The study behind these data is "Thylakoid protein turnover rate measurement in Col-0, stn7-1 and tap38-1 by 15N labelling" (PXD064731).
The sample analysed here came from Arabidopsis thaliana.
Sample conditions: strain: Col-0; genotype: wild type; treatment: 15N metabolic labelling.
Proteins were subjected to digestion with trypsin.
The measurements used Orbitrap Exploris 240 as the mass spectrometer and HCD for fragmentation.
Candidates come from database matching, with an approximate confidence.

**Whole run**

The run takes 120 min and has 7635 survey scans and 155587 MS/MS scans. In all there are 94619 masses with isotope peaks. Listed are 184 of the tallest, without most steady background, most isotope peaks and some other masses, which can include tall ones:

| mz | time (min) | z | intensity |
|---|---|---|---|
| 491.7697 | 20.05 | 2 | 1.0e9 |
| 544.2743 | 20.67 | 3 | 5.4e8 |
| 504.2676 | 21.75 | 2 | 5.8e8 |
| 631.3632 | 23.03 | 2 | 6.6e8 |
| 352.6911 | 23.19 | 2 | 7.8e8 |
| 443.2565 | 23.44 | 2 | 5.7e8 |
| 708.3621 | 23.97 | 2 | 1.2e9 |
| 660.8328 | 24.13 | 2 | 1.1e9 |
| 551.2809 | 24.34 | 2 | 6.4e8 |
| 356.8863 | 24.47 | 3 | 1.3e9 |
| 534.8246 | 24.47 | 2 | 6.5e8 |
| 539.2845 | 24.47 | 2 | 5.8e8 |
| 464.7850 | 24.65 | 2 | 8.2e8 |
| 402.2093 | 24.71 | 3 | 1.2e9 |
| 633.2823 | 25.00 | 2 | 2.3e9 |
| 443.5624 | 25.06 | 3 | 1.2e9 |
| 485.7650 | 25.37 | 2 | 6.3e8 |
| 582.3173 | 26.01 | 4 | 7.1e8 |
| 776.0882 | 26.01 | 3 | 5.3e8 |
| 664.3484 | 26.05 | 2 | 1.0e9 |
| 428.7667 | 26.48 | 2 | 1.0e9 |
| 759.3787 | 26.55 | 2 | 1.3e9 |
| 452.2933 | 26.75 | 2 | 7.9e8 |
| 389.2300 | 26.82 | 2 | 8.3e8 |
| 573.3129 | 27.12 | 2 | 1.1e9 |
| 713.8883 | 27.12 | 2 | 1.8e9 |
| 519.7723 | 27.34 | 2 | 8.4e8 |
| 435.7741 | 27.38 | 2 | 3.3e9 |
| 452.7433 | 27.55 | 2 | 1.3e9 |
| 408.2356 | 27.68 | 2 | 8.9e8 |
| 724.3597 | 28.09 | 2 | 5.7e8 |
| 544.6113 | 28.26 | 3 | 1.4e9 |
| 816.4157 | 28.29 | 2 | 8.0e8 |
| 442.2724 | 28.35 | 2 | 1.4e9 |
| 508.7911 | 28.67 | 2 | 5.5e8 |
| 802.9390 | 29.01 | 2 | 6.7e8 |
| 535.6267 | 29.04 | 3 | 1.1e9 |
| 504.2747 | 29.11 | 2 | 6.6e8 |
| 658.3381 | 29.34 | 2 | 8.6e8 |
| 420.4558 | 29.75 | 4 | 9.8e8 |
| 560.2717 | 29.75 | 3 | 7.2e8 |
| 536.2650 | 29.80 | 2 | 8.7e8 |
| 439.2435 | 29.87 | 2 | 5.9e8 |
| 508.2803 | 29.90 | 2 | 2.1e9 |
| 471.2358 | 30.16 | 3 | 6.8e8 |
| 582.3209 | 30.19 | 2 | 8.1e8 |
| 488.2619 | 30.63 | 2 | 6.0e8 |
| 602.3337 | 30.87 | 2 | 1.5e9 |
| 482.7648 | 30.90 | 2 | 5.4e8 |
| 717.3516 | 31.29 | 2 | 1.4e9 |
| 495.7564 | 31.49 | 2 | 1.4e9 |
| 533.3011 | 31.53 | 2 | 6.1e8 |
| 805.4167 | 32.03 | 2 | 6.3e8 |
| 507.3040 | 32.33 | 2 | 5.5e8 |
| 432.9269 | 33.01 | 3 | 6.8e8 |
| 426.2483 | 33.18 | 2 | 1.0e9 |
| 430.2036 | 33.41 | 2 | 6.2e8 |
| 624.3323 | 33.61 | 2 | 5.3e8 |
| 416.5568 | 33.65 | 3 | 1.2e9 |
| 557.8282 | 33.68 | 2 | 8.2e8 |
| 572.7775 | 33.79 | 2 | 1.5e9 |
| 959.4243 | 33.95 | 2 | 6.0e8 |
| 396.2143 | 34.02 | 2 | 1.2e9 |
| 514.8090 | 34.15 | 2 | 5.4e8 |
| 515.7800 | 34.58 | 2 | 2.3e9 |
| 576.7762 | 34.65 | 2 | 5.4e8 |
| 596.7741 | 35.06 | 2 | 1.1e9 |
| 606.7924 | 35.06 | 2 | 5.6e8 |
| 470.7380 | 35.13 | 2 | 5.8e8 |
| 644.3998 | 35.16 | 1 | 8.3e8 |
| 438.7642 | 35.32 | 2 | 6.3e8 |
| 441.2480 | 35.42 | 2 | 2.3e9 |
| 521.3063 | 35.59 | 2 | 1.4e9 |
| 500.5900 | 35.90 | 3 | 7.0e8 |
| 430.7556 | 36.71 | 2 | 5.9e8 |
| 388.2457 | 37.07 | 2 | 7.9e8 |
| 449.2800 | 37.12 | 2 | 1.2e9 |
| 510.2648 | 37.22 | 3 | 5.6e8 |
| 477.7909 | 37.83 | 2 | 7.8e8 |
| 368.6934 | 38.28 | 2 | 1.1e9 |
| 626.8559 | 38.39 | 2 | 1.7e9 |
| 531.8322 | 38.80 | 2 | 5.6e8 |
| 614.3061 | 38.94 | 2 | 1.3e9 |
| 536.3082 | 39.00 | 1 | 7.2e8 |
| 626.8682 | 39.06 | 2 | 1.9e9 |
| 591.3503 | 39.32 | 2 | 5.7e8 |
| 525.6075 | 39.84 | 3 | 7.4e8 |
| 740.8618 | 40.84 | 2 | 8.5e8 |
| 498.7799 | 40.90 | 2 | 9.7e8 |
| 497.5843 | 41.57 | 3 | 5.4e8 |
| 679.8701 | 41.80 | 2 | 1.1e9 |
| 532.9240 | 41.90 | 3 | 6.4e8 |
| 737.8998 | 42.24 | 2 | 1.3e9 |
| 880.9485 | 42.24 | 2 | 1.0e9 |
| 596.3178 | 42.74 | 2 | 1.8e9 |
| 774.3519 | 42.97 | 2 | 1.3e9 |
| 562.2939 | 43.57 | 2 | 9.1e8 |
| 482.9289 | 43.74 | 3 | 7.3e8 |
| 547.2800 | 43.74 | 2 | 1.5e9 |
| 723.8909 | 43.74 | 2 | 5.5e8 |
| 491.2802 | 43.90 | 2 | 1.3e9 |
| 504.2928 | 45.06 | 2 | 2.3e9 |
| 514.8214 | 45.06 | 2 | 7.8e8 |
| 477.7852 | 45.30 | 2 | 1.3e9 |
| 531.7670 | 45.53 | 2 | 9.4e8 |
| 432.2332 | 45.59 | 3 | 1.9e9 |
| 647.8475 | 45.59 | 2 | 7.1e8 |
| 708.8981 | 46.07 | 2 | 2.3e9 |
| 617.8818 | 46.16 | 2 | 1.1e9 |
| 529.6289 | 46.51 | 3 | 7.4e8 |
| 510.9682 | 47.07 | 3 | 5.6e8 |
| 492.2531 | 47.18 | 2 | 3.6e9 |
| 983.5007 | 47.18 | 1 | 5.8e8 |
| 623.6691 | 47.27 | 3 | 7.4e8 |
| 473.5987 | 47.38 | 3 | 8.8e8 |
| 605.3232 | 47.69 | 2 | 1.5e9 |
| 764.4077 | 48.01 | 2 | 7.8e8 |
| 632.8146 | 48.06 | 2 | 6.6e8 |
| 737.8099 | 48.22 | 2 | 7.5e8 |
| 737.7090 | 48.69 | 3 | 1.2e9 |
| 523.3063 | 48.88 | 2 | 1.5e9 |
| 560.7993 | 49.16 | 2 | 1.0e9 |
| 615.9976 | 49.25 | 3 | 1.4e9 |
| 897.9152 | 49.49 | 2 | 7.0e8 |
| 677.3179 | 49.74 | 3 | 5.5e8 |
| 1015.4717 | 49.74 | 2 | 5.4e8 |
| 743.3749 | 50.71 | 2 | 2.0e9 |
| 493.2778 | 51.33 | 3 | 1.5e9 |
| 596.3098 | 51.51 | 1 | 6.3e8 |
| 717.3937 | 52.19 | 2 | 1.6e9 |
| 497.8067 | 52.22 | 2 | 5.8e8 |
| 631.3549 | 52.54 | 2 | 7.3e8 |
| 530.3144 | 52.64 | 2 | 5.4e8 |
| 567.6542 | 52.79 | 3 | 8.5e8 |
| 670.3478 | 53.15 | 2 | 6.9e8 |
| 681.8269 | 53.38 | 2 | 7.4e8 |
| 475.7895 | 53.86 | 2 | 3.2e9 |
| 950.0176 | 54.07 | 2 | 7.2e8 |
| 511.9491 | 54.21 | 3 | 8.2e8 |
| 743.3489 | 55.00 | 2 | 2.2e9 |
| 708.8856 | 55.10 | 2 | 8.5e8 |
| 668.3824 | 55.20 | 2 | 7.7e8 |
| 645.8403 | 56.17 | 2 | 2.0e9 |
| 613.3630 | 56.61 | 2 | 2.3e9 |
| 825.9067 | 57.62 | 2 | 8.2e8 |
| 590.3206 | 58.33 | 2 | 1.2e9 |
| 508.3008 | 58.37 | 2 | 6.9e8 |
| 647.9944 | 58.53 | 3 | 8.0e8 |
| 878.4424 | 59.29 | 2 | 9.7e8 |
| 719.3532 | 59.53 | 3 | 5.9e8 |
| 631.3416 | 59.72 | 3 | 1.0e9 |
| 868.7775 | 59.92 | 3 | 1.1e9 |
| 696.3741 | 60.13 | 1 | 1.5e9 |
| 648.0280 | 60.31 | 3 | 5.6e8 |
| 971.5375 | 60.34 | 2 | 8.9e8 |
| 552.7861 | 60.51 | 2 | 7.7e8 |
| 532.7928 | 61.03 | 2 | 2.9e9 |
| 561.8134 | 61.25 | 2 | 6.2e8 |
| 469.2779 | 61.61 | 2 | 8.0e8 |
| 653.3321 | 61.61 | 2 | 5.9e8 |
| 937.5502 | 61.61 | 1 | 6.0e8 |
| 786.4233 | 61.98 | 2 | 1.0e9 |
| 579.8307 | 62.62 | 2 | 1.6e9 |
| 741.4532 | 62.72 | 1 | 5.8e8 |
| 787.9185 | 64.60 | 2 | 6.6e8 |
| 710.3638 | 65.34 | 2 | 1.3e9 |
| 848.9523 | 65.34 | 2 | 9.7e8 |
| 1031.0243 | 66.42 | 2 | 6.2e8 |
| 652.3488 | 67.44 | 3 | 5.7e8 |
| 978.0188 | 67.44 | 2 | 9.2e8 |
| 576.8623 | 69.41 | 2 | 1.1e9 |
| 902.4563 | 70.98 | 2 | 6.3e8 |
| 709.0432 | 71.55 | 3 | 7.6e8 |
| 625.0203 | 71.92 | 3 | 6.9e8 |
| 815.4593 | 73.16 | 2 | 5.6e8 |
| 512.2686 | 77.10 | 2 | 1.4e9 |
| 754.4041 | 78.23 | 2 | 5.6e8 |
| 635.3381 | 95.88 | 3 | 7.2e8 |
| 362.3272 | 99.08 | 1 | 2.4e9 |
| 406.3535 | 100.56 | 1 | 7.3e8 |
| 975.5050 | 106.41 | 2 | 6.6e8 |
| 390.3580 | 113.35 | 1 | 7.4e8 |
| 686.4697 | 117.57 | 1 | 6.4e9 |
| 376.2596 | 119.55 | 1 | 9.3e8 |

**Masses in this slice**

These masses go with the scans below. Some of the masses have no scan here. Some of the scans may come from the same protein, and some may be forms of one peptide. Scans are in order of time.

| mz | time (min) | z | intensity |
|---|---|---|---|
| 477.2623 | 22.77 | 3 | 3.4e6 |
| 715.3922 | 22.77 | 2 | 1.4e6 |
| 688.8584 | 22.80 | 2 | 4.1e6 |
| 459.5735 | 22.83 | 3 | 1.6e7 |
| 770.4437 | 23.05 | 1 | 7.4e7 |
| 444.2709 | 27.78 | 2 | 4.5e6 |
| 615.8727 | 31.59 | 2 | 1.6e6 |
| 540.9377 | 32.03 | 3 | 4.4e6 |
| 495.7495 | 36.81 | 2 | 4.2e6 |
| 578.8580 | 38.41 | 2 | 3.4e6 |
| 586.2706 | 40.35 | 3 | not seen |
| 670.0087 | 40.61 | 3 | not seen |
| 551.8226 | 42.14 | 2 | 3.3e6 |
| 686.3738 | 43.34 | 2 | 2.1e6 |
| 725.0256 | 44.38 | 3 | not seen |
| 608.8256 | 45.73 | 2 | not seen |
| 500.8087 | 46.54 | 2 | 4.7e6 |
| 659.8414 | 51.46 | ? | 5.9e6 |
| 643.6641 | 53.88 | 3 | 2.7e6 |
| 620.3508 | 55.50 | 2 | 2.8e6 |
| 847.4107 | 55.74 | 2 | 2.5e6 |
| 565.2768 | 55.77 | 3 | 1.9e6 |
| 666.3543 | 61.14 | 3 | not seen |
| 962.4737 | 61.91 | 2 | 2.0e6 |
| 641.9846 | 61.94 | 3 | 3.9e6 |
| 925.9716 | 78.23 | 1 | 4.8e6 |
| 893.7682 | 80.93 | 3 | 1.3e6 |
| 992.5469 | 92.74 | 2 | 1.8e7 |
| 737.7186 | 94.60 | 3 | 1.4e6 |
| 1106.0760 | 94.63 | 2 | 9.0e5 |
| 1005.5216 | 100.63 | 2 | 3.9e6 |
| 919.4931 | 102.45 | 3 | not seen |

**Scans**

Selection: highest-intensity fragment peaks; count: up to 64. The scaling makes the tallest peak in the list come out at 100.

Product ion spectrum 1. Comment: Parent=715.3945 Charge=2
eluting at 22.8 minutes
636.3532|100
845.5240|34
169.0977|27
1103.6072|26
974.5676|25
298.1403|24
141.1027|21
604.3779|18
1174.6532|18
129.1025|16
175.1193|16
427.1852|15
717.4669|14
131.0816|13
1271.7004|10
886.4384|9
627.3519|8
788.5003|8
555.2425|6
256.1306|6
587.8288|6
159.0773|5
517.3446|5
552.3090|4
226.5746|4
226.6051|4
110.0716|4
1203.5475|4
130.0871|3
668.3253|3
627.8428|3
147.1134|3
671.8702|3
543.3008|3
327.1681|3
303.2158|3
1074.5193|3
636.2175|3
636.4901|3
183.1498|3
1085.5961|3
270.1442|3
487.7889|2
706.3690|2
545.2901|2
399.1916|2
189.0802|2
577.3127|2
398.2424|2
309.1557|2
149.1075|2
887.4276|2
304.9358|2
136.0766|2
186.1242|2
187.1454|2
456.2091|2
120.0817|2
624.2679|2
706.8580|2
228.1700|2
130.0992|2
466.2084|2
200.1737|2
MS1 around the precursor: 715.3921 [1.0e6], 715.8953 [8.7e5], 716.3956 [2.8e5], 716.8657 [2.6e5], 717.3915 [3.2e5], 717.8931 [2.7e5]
Fragment assignments:
y1 +R	175.1193
y2 +K	303.2158
y4 +TL	517.3446
y5 +S	604.3779
y6 +I	717.4669
y7 +A	788.5003
y8 +G	845.5240
y9 +E	974.5676
y9^2	487.7889
y10 +E	1103.6072
y10^2	552.3090
y11 +A	1174.6532
y11^2	587.8288
y12 +P	1271.7004
y12^2	636.3532
y13^2 +A	671.8702
b2 +SA	159.0773
b3 +P	256.1306
b4 +A	327.1681
b5 +E	456.2091
y10-18	1085.5961
y10-18^2	543.3008
y12-18^2	627.3519
y12-17^2	627.8428
b4-18	309.1557
b7-18	624.2679
a2	131.0816
int AP-28	141.1027
int AP	169.0977
int PAE	298.1403
int PAEE	427.1852
int PAEEGA	555.2425
Proposed peptides: {"SAPAEEGAISTLKR": 0.99}
Protein: Probable elongation factor 1-gamma 1 (At1g09640, O04487)

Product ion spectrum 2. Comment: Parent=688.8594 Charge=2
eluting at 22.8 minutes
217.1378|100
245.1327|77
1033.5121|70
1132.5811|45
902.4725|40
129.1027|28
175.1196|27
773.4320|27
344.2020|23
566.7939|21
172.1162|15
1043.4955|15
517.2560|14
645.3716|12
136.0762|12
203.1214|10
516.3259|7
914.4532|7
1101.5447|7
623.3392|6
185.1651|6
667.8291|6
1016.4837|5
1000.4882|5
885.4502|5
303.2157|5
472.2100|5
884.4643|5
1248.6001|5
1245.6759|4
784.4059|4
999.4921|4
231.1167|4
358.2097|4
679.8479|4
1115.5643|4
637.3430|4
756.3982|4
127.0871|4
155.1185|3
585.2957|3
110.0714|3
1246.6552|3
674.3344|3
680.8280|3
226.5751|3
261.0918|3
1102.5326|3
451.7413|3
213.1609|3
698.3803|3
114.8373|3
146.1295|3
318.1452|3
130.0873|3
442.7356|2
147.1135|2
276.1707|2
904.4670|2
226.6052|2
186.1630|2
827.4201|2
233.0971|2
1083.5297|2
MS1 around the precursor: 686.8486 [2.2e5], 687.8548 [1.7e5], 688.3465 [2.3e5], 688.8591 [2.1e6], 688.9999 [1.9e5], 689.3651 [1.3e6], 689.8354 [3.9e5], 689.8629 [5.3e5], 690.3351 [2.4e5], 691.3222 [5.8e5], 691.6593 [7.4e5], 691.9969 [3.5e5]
Fragment assignments:
y1 +R	175.1196
y5	637.3430
y6 +F	784.4059
y8 +SE	1000.4882
y9 +T	1101.5447
y10 +F	1248.6001
b2 +KF	276.1707
y9-18	1083.5297
parent-18^2	679.8479
imm(H)	110.0714
Proposed peptides: {"KFTSEFPHVER": 0.90}
Protein: Probable elongation factor 1-gamma 1 (At1g09640, O04487)

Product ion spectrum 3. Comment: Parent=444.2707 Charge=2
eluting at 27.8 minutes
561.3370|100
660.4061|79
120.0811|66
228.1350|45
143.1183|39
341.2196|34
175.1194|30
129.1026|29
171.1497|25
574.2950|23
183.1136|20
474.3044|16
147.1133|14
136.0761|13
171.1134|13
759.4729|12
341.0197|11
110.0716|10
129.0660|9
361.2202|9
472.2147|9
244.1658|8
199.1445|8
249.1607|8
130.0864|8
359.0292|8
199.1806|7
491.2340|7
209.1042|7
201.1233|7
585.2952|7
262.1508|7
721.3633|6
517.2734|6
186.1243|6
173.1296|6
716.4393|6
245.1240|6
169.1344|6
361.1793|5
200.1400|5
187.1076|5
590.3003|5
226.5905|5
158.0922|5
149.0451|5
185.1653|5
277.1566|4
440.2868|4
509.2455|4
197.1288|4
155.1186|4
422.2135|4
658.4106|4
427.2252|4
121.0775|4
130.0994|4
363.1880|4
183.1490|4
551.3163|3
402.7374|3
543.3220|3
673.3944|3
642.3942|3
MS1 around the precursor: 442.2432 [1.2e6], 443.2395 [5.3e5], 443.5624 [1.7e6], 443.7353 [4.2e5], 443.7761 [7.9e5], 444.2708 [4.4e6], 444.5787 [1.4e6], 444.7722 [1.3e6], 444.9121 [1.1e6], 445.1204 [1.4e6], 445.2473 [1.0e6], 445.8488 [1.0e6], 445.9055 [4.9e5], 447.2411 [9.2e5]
Fragment assignments:
y1 +R	175.1194
y2 +S	262.1508
y3 +V	361.2202
y4 +L	474.3044
y5 +S	561.3370
y6 +V	660.4061
y7 +V	759.4729
b2 +GA	129.0660
b3 +V	228.1350
y1-17	158.0922
y2-17	245.1240
y5-18	543.3220
y6-18	642.3942
a3	200.1400
Proposed peptides: {"GAVVSLVSR": 0.99}
Protein: Protein ACTIVITY OF BC1 COMPLEX KINASE 1, chloroplastic (ABC1K1, Q8RWG1)
Likely also present: AHGGVSVFGGVGER (3+), giving b2 209.1042, b5 422.2135, b6 509.2455, y5 517.2734, y6 574.2950, y7 721.3633

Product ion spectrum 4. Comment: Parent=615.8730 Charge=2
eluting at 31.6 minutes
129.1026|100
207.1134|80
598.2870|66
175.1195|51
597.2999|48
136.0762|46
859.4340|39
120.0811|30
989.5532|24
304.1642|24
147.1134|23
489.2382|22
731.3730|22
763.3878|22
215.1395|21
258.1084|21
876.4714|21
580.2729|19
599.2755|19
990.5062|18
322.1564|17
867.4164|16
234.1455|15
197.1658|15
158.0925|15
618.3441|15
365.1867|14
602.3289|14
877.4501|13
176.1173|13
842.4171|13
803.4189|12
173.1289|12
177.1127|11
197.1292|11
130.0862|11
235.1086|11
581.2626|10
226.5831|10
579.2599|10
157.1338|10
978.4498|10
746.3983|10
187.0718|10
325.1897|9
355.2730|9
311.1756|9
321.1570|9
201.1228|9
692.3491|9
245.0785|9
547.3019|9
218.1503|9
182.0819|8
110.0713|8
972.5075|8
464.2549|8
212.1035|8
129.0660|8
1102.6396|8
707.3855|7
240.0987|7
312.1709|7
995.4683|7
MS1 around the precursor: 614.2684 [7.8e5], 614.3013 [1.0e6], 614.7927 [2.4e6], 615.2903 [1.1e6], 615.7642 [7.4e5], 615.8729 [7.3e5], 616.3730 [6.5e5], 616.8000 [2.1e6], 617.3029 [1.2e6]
Fragment assignments:
y1 +K	147.1134
y2 +S	234.1455
y5 +TED	579.2599
y6 +L	692.3491
y7 +A	763.3878
y8 +L	876.4714
y9 +I	989.5532
y10 +L	1102.6396
b3 +KLI	355.2730
y1-18	129.1026
y1-17	130.0862
Proposed peptides: {"KLILALTEDSK": 0.99}
Protein: Protein ACTIVITY OF BC1 COMPLEX KINASE 1, chloroplastic (ABC1K1, Q8RWG1)

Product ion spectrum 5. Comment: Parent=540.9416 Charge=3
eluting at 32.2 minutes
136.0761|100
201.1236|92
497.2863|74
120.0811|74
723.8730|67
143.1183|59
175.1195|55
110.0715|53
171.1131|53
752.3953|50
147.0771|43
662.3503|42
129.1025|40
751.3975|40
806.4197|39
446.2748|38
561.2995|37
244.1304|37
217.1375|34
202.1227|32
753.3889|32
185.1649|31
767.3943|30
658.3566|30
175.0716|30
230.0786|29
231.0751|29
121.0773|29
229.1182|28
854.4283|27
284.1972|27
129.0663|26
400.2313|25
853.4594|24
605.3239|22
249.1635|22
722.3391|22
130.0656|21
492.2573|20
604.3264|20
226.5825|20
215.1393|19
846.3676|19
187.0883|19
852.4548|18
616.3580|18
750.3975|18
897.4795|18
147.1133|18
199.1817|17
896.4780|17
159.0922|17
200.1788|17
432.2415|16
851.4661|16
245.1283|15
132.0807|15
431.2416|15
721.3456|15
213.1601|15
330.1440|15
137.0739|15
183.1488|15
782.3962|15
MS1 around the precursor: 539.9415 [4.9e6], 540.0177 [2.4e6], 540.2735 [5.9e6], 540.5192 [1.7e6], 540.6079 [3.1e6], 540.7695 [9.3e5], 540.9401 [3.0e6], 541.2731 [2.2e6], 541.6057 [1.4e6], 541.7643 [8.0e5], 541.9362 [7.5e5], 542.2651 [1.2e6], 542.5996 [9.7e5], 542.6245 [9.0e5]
Fragment assignments:
y1 +R	175.1195
y4 +ALS	446.2748
y5 +D	561.2995
y6 +T	662.3503
y12^2	658.3566
y13^2 +M	723.8730
y14^2 +S	767.3943
b2 +SS	175.0716
b8	846.3676
y2-17	245.1283
a2	147.0771
Proposed peptides: {"SSMARPESLTDALSR": 0.99}
Protein: PRA1 family protein B1 (PRA1B1, Q9LYN0)

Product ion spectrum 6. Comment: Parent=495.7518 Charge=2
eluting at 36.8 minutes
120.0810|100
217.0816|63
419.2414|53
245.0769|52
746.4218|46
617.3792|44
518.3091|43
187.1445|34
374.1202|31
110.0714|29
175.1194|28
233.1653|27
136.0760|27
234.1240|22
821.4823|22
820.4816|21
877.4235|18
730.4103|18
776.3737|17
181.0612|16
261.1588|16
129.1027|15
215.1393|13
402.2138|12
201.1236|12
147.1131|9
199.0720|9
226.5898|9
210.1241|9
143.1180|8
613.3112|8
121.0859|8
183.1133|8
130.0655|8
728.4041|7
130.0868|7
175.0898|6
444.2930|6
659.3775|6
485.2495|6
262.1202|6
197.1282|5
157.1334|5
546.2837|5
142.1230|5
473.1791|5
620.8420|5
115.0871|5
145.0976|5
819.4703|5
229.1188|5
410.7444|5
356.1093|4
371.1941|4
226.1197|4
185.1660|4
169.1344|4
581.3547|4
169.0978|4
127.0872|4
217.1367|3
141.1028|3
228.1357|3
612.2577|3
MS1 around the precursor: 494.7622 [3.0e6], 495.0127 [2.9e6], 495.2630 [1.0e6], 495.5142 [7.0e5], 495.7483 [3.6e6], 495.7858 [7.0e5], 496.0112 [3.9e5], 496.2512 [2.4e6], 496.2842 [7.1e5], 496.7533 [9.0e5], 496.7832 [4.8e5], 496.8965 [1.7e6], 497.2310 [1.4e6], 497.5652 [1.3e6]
Fragment assignments:
y1 +R	175.1194
y3 +PF	419.2414
y4 +V	518.3091
y5 +V	617.3792
y6 +E	746.4218
b2 +DE	245.0769
b3 +E	374.1202
y3-17	402.2138
y6-18	728.4041
b3-18	356.1093
a2	217.0816
int VP-28	169.1344
int VP	197.1282
int EV-28	201.1236
int EV	229.1188
imm(F)	120.0810
imm(F) iso1	121.0859
Proposed peptides: {"DEEVVPFR": 0.99}
Protein: Protein ACTIVITY OF BC1 COMPLEX KINASE 1, chloroplastic (ABC1K1, Q8RWG1)

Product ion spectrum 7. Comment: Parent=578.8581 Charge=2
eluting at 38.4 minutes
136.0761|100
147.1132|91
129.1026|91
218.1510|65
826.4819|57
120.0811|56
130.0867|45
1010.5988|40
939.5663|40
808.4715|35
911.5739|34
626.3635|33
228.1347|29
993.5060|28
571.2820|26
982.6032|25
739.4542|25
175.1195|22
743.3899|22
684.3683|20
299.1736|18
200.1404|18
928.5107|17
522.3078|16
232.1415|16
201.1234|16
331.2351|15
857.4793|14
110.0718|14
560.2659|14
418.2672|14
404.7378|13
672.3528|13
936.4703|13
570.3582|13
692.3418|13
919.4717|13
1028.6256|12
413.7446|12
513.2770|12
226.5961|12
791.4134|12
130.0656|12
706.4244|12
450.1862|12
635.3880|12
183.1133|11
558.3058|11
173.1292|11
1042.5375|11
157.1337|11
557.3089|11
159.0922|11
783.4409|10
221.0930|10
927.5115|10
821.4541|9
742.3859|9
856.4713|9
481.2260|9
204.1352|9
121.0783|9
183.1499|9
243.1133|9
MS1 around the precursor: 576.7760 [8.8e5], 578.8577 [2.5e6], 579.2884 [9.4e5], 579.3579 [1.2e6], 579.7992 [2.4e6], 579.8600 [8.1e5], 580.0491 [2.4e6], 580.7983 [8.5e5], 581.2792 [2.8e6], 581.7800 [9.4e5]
Fragment assignments:
y1 +K	147.1132
y2 +A	218.1510
y3 +L	331.2351
y4 +S	418.2672
b4	513.2770
b5 +L	626.3635
b6 +L	739.4542
b7 +S	826.4819
b7^2	413.7446
b8 +L	939.5663
b9 +A	1010.5988
y1-18	129.1026
y1-17	130.0867
y2-18	200.1404
y2-17	201.1234
y9-18	982.6032
b7-18	808.4715
b7-18^2	404.7378
a8	911.5739
Proposed peptides: {"RLENLLSLAK": 0.99}
Protein: Protein ACTIVITY OF BC1 COMPLEX KINASE 1, chloroplastic (ABC1K1, Q8RWG1)

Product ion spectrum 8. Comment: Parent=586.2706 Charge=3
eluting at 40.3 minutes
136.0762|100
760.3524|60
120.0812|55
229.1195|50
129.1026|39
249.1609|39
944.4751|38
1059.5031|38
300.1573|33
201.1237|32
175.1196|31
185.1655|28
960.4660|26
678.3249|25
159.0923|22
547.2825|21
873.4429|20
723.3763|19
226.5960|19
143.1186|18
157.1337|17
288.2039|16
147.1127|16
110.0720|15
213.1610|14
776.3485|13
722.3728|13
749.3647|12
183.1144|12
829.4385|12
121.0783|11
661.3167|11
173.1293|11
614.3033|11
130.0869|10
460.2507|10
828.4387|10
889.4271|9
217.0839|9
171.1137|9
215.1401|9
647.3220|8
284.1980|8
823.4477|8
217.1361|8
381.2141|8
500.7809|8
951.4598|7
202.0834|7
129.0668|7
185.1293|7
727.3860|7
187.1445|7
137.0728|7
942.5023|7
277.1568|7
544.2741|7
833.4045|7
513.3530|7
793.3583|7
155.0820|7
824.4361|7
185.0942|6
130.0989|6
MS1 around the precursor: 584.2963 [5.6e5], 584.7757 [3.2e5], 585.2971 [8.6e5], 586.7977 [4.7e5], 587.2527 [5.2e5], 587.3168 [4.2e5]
Fragment assignments:
y1 +R	175.1196
y4 +GVE	460.2507
y5 +S	547.2825
y6 +M	678.3249
y7 +A	749.3647
y9 +TT	951.4598
b2 +NS	202.0834
y13-18^2	661.3167
Proposed peptides: {"NSTDASVMTTAMSGVER": 0.90}
Protein: Protein ACTIVITY OF BC1 COMPLEX KINASE 1, chloroplastic (ABC1K1, Q8RWG1)
Likely also present: IDAISEYSFK (2+), giving y1 147.1127, b2 229.1195, b3 300.1573, y3 381.2141, y6 760.3524, y7 873.4429, y8 944.4751, y9 1059.5031

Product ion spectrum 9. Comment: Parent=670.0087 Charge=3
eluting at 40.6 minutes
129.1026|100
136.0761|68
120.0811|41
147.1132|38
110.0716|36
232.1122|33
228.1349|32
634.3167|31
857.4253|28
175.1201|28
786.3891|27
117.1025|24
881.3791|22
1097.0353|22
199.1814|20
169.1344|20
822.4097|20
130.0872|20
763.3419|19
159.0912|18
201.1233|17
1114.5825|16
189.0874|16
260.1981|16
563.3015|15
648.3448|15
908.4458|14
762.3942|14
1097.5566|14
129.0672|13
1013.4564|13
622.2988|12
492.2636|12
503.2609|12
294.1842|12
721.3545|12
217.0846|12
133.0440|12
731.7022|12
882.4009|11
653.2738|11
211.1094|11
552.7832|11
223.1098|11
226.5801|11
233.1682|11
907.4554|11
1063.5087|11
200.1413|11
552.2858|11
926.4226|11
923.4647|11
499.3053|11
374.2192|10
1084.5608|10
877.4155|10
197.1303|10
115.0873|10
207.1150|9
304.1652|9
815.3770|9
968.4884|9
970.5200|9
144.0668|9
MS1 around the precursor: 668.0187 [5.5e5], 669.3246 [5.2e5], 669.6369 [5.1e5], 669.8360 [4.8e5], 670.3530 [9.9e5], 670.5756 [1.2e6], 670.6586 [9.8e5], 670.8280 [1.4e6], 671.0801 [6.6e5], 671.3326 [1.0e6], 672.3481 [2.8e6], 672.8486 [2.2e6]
Fragment assignments:
y1 +K	147.1132
y5	622.2988
y6 +V	721.3545
y7 +T	822.4097
y8 +T	923.4647
y1-18	129.1026
y1-17	130.0872
imm(C(cam))	133.0440
Proposed peptides: {"KLPSVETLGC[+57.0215]TTVIC[+57.0215]SDK": 0.90}
Protein: Calcium-transporting ATPase 1, endoplasmic reticulum-type (ECA1, P92939) (or a close relative)
Likely also present: AGDHSNALDISYEMEAAGR (3+), giving b2 129.0672, y1 175.1201, y4 374.2192, y5 503.2609, b7 653.2738, y7 763.3419, b9 881.3791

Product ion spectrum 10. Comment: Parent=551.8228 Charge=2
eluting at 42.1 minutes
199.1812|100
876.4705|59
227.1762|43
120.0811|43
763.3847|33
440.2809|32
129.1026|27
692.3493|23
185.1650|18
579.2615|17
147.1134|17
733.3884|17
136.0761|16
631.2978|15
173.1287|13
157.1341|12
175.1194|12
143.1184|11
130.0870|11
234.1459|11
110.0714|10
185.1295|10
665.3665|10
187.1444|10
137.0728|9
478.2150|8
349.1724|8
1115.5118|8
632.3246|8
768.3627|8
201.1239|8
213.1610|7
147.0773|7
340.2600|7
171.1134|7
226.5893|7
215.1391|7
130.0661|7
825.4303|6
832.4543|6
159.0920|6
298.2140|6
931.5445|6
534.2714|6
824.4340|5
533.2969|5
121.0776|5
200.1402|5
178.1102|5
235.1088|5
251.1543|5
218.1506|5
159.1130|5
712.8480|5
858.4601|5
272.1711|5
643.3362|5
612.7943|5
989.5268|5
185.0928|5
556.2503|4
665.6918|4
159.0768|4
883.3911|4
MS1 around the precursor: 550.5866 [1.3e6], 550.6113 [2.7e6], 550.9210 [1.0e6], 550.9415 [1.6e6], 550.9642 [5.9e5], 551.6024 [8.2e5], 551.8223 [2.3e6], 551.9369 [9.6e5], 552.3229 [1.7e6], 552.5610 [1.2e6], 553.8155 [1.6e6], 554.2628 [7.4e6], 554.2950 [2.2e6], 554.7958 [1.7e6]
Relative to scan 4, the neutral mass is about 128.10 Da lighter. Recurring here: scan 4's y1, y2, y5, y6, y7 and y8. Moved by the same mass: scan 4's b3 to 227.1762 (b2 here).
Fragment assignments:
y1 +K	147.1134
y2 +S	234.1459
y3 +D	349.1724
y4 +E	478.2150
y5 +T	579.2615
y6 +L	692.3493
y7 +A	763.3847
y8 +L	876.4705
b2 +LI	227.1762
b3 +L	340.2600
y1-18	129.1026
y1-17	130.0870
y8-18	858.4601
a2	199.1812
int LA-28	157.1341
int LA	185.1295
int LT-28	187.1444
int LT	215.1391
int ILA	298.2140
Proposed peptides: {"LILALTEDSK": 0.99}
Protein: Protein ACTIVITY OF BC1 COMPLEX KINASE 1, chloroplastic (ABC1K1, Q8RWG1)

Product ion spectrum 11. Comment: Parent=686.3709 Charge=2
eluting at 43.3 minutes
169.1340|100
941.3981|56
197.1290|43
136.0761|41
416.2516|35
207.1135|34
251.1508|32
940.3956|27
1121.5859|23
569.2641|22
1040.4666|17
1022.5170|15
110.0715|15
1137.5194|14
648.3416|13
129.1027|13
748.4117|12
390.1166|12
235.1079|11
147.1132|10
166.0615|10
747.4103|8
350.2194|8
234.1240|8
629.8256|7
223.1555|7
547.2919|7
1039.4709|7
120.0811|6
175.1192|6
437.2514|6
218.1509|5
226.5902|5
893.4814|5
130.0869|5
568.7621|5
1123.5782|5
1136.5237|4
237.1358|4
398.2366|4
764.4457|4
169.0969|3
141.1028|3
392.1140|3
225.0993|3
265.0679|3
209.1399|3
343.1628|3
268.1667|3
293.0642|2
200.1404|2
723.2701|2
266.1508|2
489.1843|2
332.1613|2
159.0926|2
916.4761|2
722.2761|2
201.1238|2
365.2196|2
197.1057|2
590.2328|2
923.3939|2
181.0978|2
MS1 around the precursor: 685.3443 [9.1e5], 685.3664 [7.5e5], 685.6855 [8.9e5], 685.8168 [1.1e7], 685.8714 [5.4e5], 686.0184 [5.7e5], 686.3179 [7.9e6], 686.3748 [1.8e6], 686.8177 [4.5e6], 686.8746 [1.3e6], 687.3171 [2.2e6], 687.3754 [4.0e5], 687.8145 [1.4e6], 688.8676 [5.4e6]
Fragment assignments:
y1 +R	175.1192
y3 +VY	437.2514
y7	893.4814
y8 +E	1022.5170
y9 +V	1121.5859
y10^2 +H	629.8256
b2 +LH	251.1508
b3 +V	350.2194
y6-17	747.4103
a2	223.1555
imm(H)	110.0715
imm(Y)	136.0761
Proposed peptides: {"LHVEELVDVYR": 0.99}
Protein: Protein ACTIVITY OF BC1 COMPLEX KINASE 1, chloroplastic (ABC1K1, Q8RWG1)

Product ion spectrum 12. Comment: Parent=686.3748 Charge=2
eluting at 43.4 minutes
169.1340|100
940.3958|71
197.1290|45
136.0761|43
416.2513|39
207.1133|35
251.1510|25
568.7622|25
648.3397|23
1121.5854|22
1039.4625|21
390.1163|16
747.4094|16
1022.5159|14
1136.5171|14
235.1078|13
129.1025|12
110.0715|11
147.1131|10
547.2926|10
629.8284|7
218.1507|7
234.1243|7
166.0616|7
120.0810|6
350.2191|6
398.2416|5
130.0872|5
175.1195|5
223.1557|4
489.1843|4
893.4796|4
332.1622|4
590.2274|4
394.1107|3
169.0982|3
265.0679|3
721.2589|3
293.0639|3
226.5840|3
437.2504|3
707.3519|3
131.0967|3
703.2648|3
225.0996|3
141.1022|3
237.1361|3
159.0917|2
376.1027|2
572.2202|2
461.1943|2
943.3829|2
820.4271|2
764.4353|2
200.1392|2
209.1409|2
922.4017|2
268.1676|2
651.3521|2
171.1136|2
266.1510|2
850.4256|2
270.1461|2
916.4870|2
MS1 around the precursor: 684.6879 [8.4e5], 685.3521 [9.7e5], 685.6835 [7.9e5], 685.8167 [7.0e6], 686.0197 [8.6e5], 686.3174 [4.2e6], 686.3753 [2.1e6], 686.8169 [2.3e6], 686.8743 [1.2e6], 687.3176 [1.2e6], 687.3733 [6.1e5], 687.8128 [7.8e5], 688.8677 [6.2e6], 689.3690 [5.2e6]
Same precursor as scan 11 and at about the same time. Recurring here: scan 11's b2, b3, y1, y3, y7, y8, y9 and y10^2.
Fragment assignments:
y1 +R	175.1195
y3 +VY	437.2504
y5 +VD	651.3521
y6 +L	764.4353
y7 +E	893.4796
y8 +E	1022.5159
y9 +V	1121.5854
y10^2 +H	629.8284
b2 +LH	251.1510
b3 +V	350.2191
y6-17	747.4094
a2	223.1557
imm(H)	110.0715
imm(Y)	136.0761
Proposed peptides: {"LHVEELVDVYR": 0.99}
Protein: Protein ACTIVITY OF BC1 COMPLEX KINASE 1, chloroplastic (ABC1K1, Q8RWG1)

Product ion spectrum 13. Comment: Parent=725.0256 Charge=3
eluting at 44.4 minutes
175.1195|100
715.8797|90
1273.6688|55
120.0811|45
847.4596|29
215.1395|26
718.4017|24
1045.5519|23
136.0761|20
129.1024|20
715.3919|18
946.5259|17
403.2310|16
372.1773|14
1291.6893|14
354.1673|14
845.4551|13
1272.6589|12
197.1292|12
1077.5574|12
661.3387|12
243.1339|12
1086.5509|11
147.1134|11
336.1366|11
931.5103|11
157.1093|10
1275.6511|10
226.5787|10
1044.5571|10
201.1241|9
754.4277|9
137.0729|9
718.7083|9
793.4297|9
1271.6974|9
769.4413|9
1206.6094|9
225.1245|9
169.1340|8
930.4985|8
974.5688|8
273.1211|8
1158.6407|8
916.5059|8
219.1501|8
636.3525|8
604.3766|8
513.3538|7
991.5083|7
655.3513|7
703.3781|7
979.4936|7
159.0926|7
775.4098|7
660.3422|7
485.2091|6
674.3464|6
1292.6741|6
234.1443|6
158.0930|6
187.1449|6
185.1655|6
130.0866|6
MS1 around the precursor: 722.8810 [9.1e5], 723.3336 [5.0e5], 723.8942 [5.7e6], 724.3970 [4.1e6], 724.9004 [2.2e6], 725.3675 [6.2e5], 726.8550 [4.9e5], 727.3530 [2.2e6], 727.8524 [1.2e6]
Fragment assignments:
y1 +R	175.1195
y5	604.3766
y9	974.5688
y12 +PAE	1271.6974
y12^2	636.3525
y14^2 +SA	715.3919
y16^2 +PY	845.4551
b3 +MGF	336.1366
y1-18	157.1093
y1-17	158.0930
imm(F)	120.0811
imm(Y)	136.0761
Proposed peptides: {"MGFM[+15.9949]PYSAPAEEGAISTLKR via the M+1 peak": 0.80}
Protein: Probable elongation factor 1-gamma 1 (At1g09640, O04487), if the peptide is right

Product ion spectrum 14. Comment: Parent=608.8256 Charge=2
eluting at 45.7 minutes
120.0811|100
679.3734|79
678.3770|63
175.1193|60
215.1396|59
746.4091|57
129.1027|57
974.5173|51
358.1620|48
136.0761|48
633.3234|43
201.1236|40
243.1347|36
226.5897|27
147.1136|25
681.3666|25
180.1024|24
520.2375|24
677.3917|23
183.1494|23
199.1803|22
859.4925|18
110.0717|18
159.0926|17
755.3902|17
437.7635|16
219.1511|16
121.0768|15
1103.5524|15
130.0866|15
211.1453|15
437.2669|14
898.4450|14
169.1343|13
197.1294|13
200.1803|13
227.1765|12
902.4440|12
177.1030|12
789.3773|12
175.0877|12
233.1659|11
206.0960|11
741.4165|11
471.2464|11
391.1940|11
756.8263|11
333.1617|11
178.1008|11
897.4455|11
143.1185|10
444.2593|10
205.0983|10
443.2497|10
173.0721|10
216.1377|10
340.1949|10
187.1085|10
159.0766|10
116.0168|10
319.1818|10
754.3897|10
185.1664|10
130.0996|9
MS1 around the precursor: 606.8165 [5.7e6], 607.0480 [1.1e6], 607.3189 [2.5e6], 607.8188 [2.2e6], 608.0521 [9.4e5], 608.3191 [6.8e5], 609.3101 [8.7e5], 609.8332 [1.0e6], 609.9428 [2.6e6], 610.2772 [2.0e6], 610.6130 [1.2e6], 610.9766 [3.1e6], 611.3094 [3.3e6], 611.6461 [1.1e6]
Fragment assignments:
y1 +R	175.1193
y3 +TD	391.1940
y4 +E	520.2375
y5 +L	633.3234
y6 +L	746.4091
y7 +I	859.4925
y8 +D	974.5173
y9 +E	1103.5524
b2 +LE	243.1347
b3 +D	358.1620
b4 +I	471.2464
a2	215.1396
a4	443.2497
Proposed peptides: {"LEDILLETDR": 0.99}
Protein: Probable methyltransferase PMT14 (At4g18030, Q94EJ6)

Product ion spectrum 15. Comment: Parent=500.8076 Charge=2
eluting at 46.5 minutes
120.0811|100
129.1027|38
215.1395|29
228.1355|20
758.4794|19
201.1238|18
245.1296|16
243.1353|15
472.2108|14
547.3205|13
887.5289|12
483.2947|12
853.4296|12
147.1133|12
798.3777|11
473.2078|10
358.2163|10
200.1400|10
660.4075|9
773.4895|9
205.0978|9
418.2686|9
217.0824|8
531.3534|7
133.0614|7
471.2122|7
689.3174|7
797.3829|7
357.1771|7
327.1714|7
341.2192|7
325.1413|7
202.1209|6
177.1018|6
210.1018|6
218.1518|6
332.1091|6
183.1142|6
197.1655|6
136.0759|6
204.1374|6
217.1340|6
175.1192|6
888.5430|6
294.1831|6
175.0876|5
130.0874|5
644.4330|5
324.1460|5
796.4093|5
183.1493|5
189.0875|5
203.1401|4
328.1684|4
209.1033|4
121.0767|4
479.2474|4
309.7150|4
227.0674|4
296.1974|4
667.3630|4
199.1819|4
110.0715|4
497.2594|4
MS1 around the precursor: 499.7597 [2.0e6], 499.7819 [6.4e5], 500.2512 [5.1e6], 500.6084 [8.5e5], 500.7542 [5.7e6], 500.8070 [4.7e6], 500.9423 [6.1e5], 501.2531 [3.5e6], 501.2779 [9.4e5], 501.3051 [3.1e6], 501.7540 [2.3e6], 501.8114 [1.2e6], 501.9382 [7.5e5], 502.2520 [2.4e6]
Relative to scan 7, this peptide measures about 156.10 Da lighter. The peaks in common include scan 7's y1, y2 and y4. Shifted by that mass: scan 7's b4 to 357.1771 (b3 here).
Fragment assignments:
y1 +K	147.1133
y2 +A	218.1518
y4 +SL	418.2686
y5 +L	531.3534
y6 +L	644.4330
y7 +N	758.4794
y8 +E	887.5289
b2 +LE	243.1353
b3 +N	357.1771
y1-18	129.1027
y1-17	130.0874
y2-18	200.1400
y2-17	201.1238
a2	215.1395
int NLL	341.2192
Proposed peptides: {"LENLLSLAK": 0.99}
Protein: Protein ACTIVITY OF BC1 COMPLEX KINASE 1, chloroplastic (ABC1K1, Q8RWG1)

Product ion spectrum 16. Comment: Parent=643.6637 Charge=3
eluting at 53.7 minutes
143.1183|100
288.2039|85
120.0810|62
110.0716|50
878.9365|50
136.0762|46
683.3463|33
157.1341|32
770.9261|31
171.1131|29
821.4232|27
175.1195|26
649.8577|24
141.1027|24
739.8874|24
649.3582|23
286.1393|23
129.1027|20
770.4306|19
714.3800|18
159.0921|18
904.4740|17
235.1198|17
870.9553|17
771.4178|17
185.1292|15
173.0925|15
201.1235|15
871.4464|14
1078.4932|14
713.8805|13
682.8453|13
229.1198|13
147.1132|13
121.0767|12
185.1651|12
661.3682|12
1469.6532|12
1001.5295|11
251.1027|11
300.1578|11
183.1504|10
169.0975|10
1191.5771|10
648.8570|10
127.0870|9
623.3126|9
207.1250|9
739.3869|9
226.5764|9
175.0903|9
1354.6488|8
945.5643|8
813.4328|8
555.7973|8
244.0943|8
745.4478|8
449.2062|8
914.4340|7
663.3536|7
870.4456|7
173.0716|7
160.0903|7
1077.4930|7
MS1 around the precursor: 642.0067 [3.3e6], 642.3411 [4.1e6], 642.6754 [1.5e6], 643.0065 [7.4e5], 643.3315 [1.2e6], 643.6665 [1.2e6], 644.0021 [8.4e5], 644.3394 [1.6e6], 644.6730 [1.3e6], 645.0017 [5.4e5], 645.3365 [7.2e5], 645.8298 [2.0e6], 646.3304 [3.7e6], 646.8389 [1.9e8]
Fragment assignments:
y1 +R	175.1195
b2 +AL	185.1292
b3 +D	300.1578
a2	157.1341
imm(H)	110.0716
imm(F)	120.0810
Proposed peptides: {"ALDLFEDDQSTAVVLHR": 0.60}
Protein: E3 UFM1-protein ligase 1 homolog (At3g46220, Q9LX73), if the peptide is right

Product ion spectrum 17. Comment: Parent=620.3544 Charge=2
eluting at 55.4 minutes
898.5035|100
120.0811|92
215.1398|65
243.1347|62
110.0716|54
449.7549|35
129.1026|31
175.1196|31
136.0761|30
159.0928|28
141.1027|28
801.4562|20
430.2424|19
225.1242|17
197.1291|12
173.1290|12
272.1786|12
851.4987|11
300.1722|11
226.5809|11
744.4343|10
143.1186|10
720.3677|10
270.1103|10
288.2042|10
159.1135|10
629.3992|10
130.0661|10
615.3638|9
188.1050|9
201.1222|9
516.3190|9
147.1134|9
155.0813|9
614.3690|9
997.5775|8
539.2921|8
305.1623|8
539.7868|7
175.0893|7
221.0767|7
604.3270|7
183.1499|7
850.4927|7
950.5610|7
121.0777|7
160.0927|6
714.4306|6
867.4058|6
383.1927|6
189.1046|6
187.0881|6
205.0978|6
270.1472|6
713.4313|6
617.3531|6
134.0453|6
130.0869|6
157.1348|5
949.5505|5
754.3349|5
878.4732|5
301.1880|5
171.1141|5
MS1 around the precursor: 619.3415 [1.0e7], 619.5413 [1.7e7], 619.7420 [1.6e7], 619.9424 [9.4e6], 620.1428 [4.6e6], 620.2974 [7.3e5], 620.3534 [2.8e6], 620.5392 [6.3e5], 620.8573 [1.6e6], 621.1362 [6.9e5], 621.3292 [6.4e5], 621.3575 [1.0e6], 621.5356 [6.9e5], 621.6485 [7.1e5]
Fragment assignments:
y1 +R	175.1196
y2 +L	288.2042
y4 +VE	516.3190
y5 +I	629.3992
y6 +D	744.4343
y7 +G	801.4562
y8 +P	898.5035
y8^2	449.7549
y9 +V	997.5775
b2 +EL	243.1347
b2-18	225.1242
a2	215.1398
int PGD	270.1103
int PGDI	383.1927
Proposed peptides: {"ELVPGDIVELR": 0.99}
Protein: Calcium-transporting ATPase 1, endoplasmic reticulum-type (ECA1, P92939) (or a close relative)

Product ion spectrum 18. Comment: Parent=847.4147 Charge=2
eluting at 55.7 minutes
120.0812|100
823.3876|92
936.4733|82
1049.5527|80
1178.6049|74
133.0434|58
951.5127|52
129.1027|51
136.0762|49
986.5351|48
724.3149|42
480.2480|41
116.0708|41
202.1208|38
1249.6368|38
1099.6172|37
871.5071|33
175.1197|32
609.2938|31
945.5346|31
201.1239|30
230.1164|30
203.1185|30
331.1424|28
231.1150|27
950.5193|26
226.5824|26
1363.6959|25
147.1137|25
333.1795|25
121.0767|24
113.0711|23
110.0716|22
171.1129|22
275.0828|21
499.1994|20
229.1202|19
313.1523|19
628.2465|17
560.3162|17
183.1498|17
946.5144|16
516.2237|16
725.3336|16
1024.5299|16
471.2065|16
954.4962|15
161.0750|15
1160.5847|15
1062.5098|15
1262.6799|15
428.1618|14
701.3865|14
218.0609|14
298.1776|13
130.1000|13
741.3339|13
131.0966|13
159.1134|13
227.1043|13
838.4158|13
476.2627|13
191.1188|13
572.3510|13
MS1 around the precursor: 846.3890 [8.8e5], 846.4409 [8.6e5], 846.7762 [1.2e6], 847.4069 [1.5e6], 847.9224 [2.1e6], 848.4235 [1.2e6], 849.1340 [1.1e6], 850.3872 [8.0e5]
Fragment assignments:
y1 +K	147.1137
y3 +GE	333.1795
y4 +F	480.2480
y5 +E	609.2938
y6 +D	724.3149
y7 +V	823.3876
y8 +I	936.4733
y9 +L	1049.5527
y10 +E	1178.6049
y11 +A	1249.6368
y12 +N	1363.6959
b2 +LG	171.1129
b3 +C[+57.0215]	331.1424
b5 +NA	516.2237
y1-18	129.1027
y10-18	1160.5847
b4-17	428.1618
b5-17	499.1994
b6-17	628.2465
b7-17	741.3339
parent-18^2	838.4158
int GC[+57.0215]	218.0609
int C[+57.0215]N	275.0828
imm(F)	120.0812
imm(C(cam))	133.0434
Proposed peptides: {"LGC[+57.0215]NAELIVDEFGEK": 0.99}
Protein: Protein ACTIVITY OF BC1 COMPLEX KINASE 1, chloroplastic (ABC1K1, Q8RWG1)

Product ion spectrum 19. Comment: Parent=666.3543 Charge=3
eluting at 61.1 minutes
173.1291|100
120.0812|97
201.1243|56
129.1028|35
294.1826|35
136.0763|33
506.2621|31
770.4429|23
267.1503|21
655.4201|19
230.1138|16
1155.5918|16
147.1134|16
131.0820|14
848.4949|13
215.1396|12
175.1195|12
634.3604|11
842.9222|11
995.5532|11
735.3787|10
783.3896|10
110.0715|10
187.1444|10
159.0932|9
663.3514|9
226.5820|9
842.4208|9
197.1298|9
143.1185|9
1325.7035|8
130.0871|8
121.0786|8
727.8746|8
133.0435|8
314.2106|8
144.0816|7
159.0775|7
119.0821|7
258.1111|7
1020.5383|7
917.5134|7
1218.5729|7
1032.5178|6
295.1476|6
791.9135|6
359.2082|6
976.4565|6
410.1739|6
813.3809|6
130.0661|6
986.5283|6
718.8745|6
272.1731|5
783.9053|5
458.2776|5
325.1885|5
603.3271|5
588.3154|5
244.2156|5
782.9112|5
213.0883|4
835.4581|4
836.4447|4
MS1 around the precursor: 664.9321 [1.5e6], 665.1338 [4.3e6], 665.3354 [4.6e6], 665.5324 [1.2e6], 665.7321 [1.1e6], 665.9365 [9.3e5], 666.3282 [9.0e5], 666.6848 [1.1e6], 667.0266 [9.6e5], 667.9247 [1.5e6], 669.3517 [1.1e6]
Fragment assignments:
y1 +K	147.1134
y2 +F	294.1826
y4 +PD	506.2621
y5 +K	634.3604
y7 +TL	848.4949
y8 +F	995.5532
y9 +C[+57.0215]	1155.5918
y11 +GI	1325.7035
y11^2	663.3514
y12^2 +E	727.8746
y13^2 +Q	791.9135
y14^2 +T	842.4208
b2 +SL	201.1243
b3 +L	314.2106
y1-18	129.1028
y1-17	130.0871
y12-18^2	718.8745
y13-17^2	783.3896
a2	173.1291
int LT-28	187.1444
int LT-18	197.1298
int PD	213.0883
int LT	215.1396
int TQ	230.1138
int QE	258.1111
imm(F)	120.0812
imm(C(cam))	133.0435
y14^2 iso1	842.9222
Proposed peptides: {"SLLTQEGIC[+57.0215]FTLKPDFK": 0.99}
Protein: Protein ACTIVITY OF BC1 COMPLEX KINASE 1, chloroplastic (ABC1K1, Q8RWG1)

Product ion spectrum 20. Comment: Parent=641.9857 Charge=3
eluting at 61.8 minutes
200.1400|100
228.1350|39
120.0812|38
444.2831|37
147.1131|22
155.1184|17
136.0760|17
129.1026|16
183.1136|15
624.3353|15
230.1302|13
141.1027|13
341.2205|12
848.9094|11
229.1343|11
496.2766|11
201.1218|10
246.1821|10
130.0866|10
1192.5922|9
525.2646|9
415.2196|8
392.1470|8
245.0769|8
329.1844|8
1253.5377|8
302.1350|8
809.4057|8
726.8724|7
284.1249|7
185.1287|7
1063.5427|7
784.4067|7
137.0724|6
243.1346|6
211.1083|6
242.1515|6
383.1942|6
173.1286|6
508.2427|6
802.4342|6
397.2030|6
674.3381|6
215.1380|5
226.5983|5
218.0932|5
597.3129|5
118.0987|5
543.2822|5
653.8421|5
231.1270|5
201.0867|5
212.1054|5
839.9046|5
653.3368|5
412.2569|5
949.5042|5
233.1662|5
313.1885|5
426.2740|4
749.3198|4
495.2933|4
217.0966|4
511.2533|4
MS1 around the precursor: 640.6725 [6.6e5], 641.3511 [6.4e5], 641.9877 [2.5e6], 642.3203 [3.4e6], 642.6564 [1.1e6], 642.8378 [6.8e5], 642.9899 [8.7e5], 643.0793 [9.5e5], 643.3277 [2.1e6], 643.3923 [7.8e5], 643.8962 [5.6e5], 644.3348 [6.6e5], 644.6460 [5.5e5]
Fragment assignments:
y1 +K	147.1131
y2 +V	246.1821
y4 +PT	444.2831
y6 +DD	674.3381
y7 +K	802.4342
y8 +F	949.5042
y9 +N	1063.5427
y10 +E	1192.5922
y11^2 +L	653.3368
y12^2 +F	726.8724
y14^2 +ED	848.9094
b2 +NI	228.1350
y1-18	129.1026
y1-17	130.0866
y4-18	426.2740
y14-18^2	839.9046
b2-17	211.1083
a2	200.1400
a3	329.1844
int TV-28	173.1286
int TV-18	183.1136
int TV	201.1218
int IE-28	215.1380
int IE	243.1346
int ED	245.0769
int EDF	392.1470
imm(F)	120.0812
y11^2 iso1	653.8421
Proposed peptides: {"NIEDFLENFKDDPTVK": 0.99}
Protein: Protein ACTIVITY OF BC1 COMPLEX KINASE 1, chloroplastic (ABC1K1, Q8RWG1)

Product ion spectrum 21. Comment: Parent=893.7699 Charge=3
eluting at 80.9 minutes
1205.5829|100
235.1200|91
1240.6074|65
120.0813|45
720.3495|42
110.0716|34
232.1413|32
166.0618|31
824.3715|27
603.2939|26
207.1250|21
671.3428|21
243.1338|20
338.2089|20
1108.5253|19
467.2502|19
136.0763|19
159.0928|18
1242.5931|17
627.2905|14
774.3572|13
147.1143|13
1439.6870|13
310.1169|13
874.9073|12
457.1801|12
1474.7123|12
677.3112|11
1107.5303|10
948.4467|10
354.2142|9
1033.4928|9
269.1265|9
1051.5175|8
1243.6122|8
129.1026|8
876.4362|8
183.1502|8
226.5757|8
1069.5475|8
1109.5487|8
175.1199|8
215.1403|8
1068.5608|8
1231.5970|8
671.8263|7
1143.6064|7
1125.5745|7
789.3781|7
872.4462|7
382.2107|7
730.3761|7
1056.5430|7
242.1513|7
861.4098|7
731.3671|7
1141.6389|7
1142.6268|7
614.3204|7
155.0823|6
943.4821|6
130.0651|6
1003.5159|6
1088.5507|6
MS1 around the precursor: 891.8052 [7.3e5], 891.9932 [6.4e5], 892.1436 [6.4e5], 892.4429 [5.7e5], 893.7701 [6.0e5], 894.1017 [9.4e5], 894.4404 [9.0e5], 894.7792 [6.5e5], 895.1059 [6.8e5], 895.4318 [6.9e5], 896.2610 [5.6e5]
Fragment assignments:
y1 +R	175.1199
y2 +G	232.1413
y6	677.3112
y7 +F	824.3715
y9 +NI	1051.5175
y10 +G	1108.5253
y11 +P	1205.5829
y11^2	603.2939
y12^2 +H	671.8263
y13 +P	1439.6870
y13^2	720.3495
y16^2 +HGD	874.9073
y17^2 +F	948.4467
y19^2 +GL	1033.4928
b3 +[-17.0265]-QLL	338.2089
b4 +E	467.2502
b5 +F	614.3204
b6 +G	671.3428
b9 +LFH	1068.5608
b10 +G	1125.5745
b11 +D	1240.6074
b13 +PH	1474.7123
int PG	155.0823
int PH-28	207.1250
int LE-28	215.1403
int PH	235.1200
int LE	243.1338
int PGN	269.1265
int HGD	310.1169
int PGNI	382.2107
imm(H)	110.0716
imm(F)	120.0813
Proposed peptides: {"[-17.0265]-QLLEFGLFHGDPHPGNIFAMQDGR": 0.99}
Protein: Protein ACTIVITY OF BC1 COMPLEX KINASE 1, chloroplastic (ABC1K1, Q8RWG1)

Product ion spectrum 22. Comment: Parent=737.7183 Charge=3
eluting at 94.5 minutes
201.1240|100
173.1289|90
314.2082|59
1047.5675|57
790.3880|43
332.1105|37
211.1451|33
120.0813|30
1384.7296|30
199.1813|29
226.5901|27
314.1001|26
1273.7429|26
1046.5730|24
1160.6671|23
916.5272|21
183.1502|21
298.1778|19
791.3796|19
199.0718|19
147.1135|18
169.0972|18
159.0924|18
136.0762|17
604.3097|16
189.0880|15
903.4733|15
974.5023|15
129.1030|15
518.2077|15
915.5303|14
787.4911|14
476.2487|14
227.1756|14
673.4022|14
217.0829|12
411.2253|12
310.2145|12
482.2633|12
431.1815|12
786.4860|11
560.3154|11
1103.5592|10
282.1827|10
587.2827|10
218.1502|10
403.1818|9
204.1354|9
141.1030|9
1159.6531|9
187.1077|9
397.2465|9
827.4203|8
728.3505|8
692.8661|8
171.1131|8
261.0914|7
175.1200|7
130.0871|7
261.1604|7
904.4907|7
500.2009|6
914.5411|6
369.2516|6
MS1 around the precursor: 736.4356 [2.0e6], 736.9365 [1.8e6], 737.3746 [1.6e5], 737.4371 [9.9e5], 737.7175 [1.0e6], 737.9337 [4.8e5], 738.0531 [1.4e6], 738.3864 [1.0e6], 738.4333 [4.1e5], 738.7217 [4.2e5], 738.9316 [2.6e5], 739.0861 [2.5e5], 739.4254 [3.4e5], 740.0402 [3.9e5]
Fragment assignments:
y1 +K	147.1135
y2 +G	204.1354
y5 +NSA	476.2487
y6 +Q	604.3097
y7 +W	790.3880
y8 +I	903.4733
y9 +A	974.5023
y10 +E	1103.5592
y13 +PAL	1384.7296
y13^2	692.8661
b2 +DT	217.0829
b3 +D	332.1105
b4 +V	431.1815
b5 +S	518.2077
b7 +PI	728.3505
b8 +V	827.4203
y1-18	129.1030
y1-17	130.0871
y2-17	187.1077
y6-17	587.2827
b2-18	199.0718
b3-18	314.1001
b5-18	500.2009
a2	189.0880
a4	403.1818
int PAL	282.1827
int SPI	298.1778
int PIV	310.2145
int VSPI	397.2465
int PALE	411.2253
int PALEA	482.2633
imm(W)	159.0924
Proposed peptides: {"DTDVSPIVPALEAIWQNSAGK": 0.99}
Protein: Protein ACTIVITY OF BC1 COMPLEX KINASE 1, chloroplastic (ABC1K1, Q8RWG1)

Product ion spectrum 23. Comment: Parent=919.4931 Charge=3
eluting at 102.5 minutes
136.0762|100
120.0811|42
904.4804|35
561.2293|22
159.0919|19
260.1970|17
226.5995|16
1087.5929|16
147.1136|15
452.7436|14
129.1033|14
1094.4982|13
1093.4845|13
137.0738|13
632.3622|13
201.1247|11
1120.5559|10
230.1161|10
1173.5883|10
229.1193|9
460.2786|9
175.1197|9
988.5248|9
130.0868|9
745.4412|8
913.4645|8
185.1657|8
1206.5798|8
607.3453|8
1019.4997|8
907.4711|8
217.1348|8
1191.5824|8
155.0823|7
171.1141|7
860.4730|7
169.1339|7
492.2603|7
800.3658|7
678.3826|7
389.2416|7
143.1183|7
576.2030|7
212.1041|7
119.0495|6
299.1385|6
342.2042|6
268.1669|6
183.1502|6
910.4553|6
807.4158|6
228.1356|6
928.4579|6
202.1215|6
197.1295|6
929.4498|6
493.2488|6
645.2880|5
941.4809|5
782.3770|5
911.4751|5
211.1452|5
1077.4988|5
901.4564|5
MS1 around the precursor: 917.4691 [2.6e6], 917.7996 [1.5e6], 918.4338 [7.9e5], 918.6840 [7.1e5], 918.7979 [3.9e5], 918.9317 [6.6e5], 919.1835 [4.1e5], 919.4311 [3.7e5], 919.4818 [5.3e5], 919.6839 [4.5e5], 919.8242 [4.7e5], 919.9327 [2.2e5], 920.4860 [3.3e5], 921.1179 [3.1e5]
Fragment assignments:
y1 +R	175.1197
y5	632.3622
y6 +L	745.4412
y7 +D	860.4730
y8 +Q	988.5248
y9 +V	1087.5929
b3 +LVE	342.2042
b7	800.3658
b8 +I	913.4645
a2	185.1657
imm(F)	120.0811
Proposed peptides: {"LVEDEVDIPTLAM[+15.9949]QVVQDLPNVFR": 0.90}
Protein: Protein ACTIVITY OF BC1 COMPLEX KINASE 1, chloroplastic (ABC1K1, Q8RWG1)

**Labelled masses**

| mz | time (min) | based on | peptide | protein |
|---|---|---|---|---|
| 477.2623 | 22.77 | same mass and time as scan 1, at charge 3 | SAPAEEGAISTLKR | At1g09640 |
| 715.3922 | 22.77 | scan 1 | SAPAEEGAISTLKR | At1g09640 |
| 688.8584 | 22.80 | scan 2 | KFTSEFPHVER | At1g09640 |
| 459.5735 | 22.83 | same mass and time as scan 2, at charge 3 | KFTSEFPHVER | At1g09640 |
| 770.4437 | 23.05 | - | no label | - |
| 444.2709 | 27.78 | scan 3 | GAVVSLVSR | ABC1K1 |
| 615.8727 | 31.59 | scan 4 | KLILALTEDSK | ABC1K1 |
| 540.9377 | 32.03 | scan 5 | SSMARPESLTDALSR | PRA1B1 |
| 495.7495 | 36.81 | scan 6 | DEEVVPFR | ABC1K1 |
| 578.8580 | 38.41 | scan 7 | RLENLLSLAK | ABC1K1 |
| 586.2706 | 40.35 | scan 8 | NSTDASVMTTAMSGVER | ABC1K1 |
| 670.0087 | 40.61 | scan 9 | KLPSVETLGC[+57.0215]TTVIC[+57.0215]SDK | ECA1 (or a close relative) |
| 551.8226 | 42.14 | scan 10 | LILALTEDSK | ABC1K1 |
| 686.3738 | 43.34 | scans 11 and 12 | LHVEELVDVYR | ABC1K1 |
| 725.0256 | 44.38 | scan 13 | MGFM[+15.9949]PYSAPAEEGAISTLKR via the M+1 peak (uncertain) | At1g09640, if the peptide is right |
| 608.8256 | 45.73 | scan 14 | LEDILLETDR | At4g18030 |
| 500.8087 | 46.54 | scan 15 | LENLLSLAK | ABC1K1 |
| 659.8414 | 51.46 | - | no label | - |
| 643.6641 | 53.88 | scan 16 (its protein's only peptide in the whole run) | ALDLFEDDQSTAVVLHR (uncertain) | At3g46220, if the peptide is right (rests on one peptide) |
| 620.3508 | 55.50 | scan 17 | ELVPGDIVELR | ECA1 (or a close relative) |
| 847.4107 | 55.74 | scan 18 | LGC[+57.0215]NAELIVDEFGEK | ABC1K1 |
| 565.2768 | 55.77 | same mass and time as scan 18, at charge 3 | LGC[+57.0215]NAELIVDEFGEK | ABC1K1 |
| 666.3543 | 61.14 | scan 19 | SLLTQEGIC[+57.0215]FTLKPDFK | ABC1K1 |
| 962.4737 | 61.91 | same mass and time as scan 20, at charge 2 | NIEDFLENFKDDPTVK | ABC1K1 |
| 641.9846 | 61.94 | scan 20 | NIEDFLENFKDDPTVK | ABC1K1 |
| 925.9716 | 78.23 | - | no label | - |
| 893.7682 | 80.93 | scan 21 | [-17.0265]-QLLEFGLFHGDPHPGNIFAMQDGR | ABC1K1 |
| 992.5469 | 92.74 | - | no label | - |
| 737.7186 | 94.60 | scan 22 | DTDVSPIVPALEAIWQNSAGK | ABC1K1 |
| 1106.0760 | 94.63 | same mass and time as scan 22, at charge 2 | DTDVSPIVPALEAIWQNSAGK | ABC1K1 |
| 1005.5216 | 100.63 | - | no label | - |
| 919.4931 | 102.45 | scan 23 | LVEDEVDIPTLAM[+15.9949]QVVQDLPNVFR | ABC1K1 |

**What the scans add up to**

- Scans 1 and 2: 2 peptides of Probable elongation factor 1-gamma 1 (At1g09640, O04487). These scans cover residues 123-136 and 178-188 of its 414 residues. Scan 13 may belong here too.
- Scans 3, 4, 6, 7, 8, 10, 11, 12, 15, 18, 19, 20, 21, 22 and 23: 14 peptides of Protein ACTIVITY OF BC1 COMPLEX KINASE 1, chloroplastic (ABC1K1, Q8RWG1). These scans cover residues 70-86, 127-135, 159-166, 297-311, 324-339, 390-413, 461-481, 516-532, 571-580 and 623-668 of its 682 residues.
- Scans 9 and 17: 2 peptides of Calcium-transporting ATPase 1, endoplasmic reticulum-type (ECA1, P92939). These scans cover residues 168-178 and 367-384 of its 1061 residues. Each could also come from a close relative.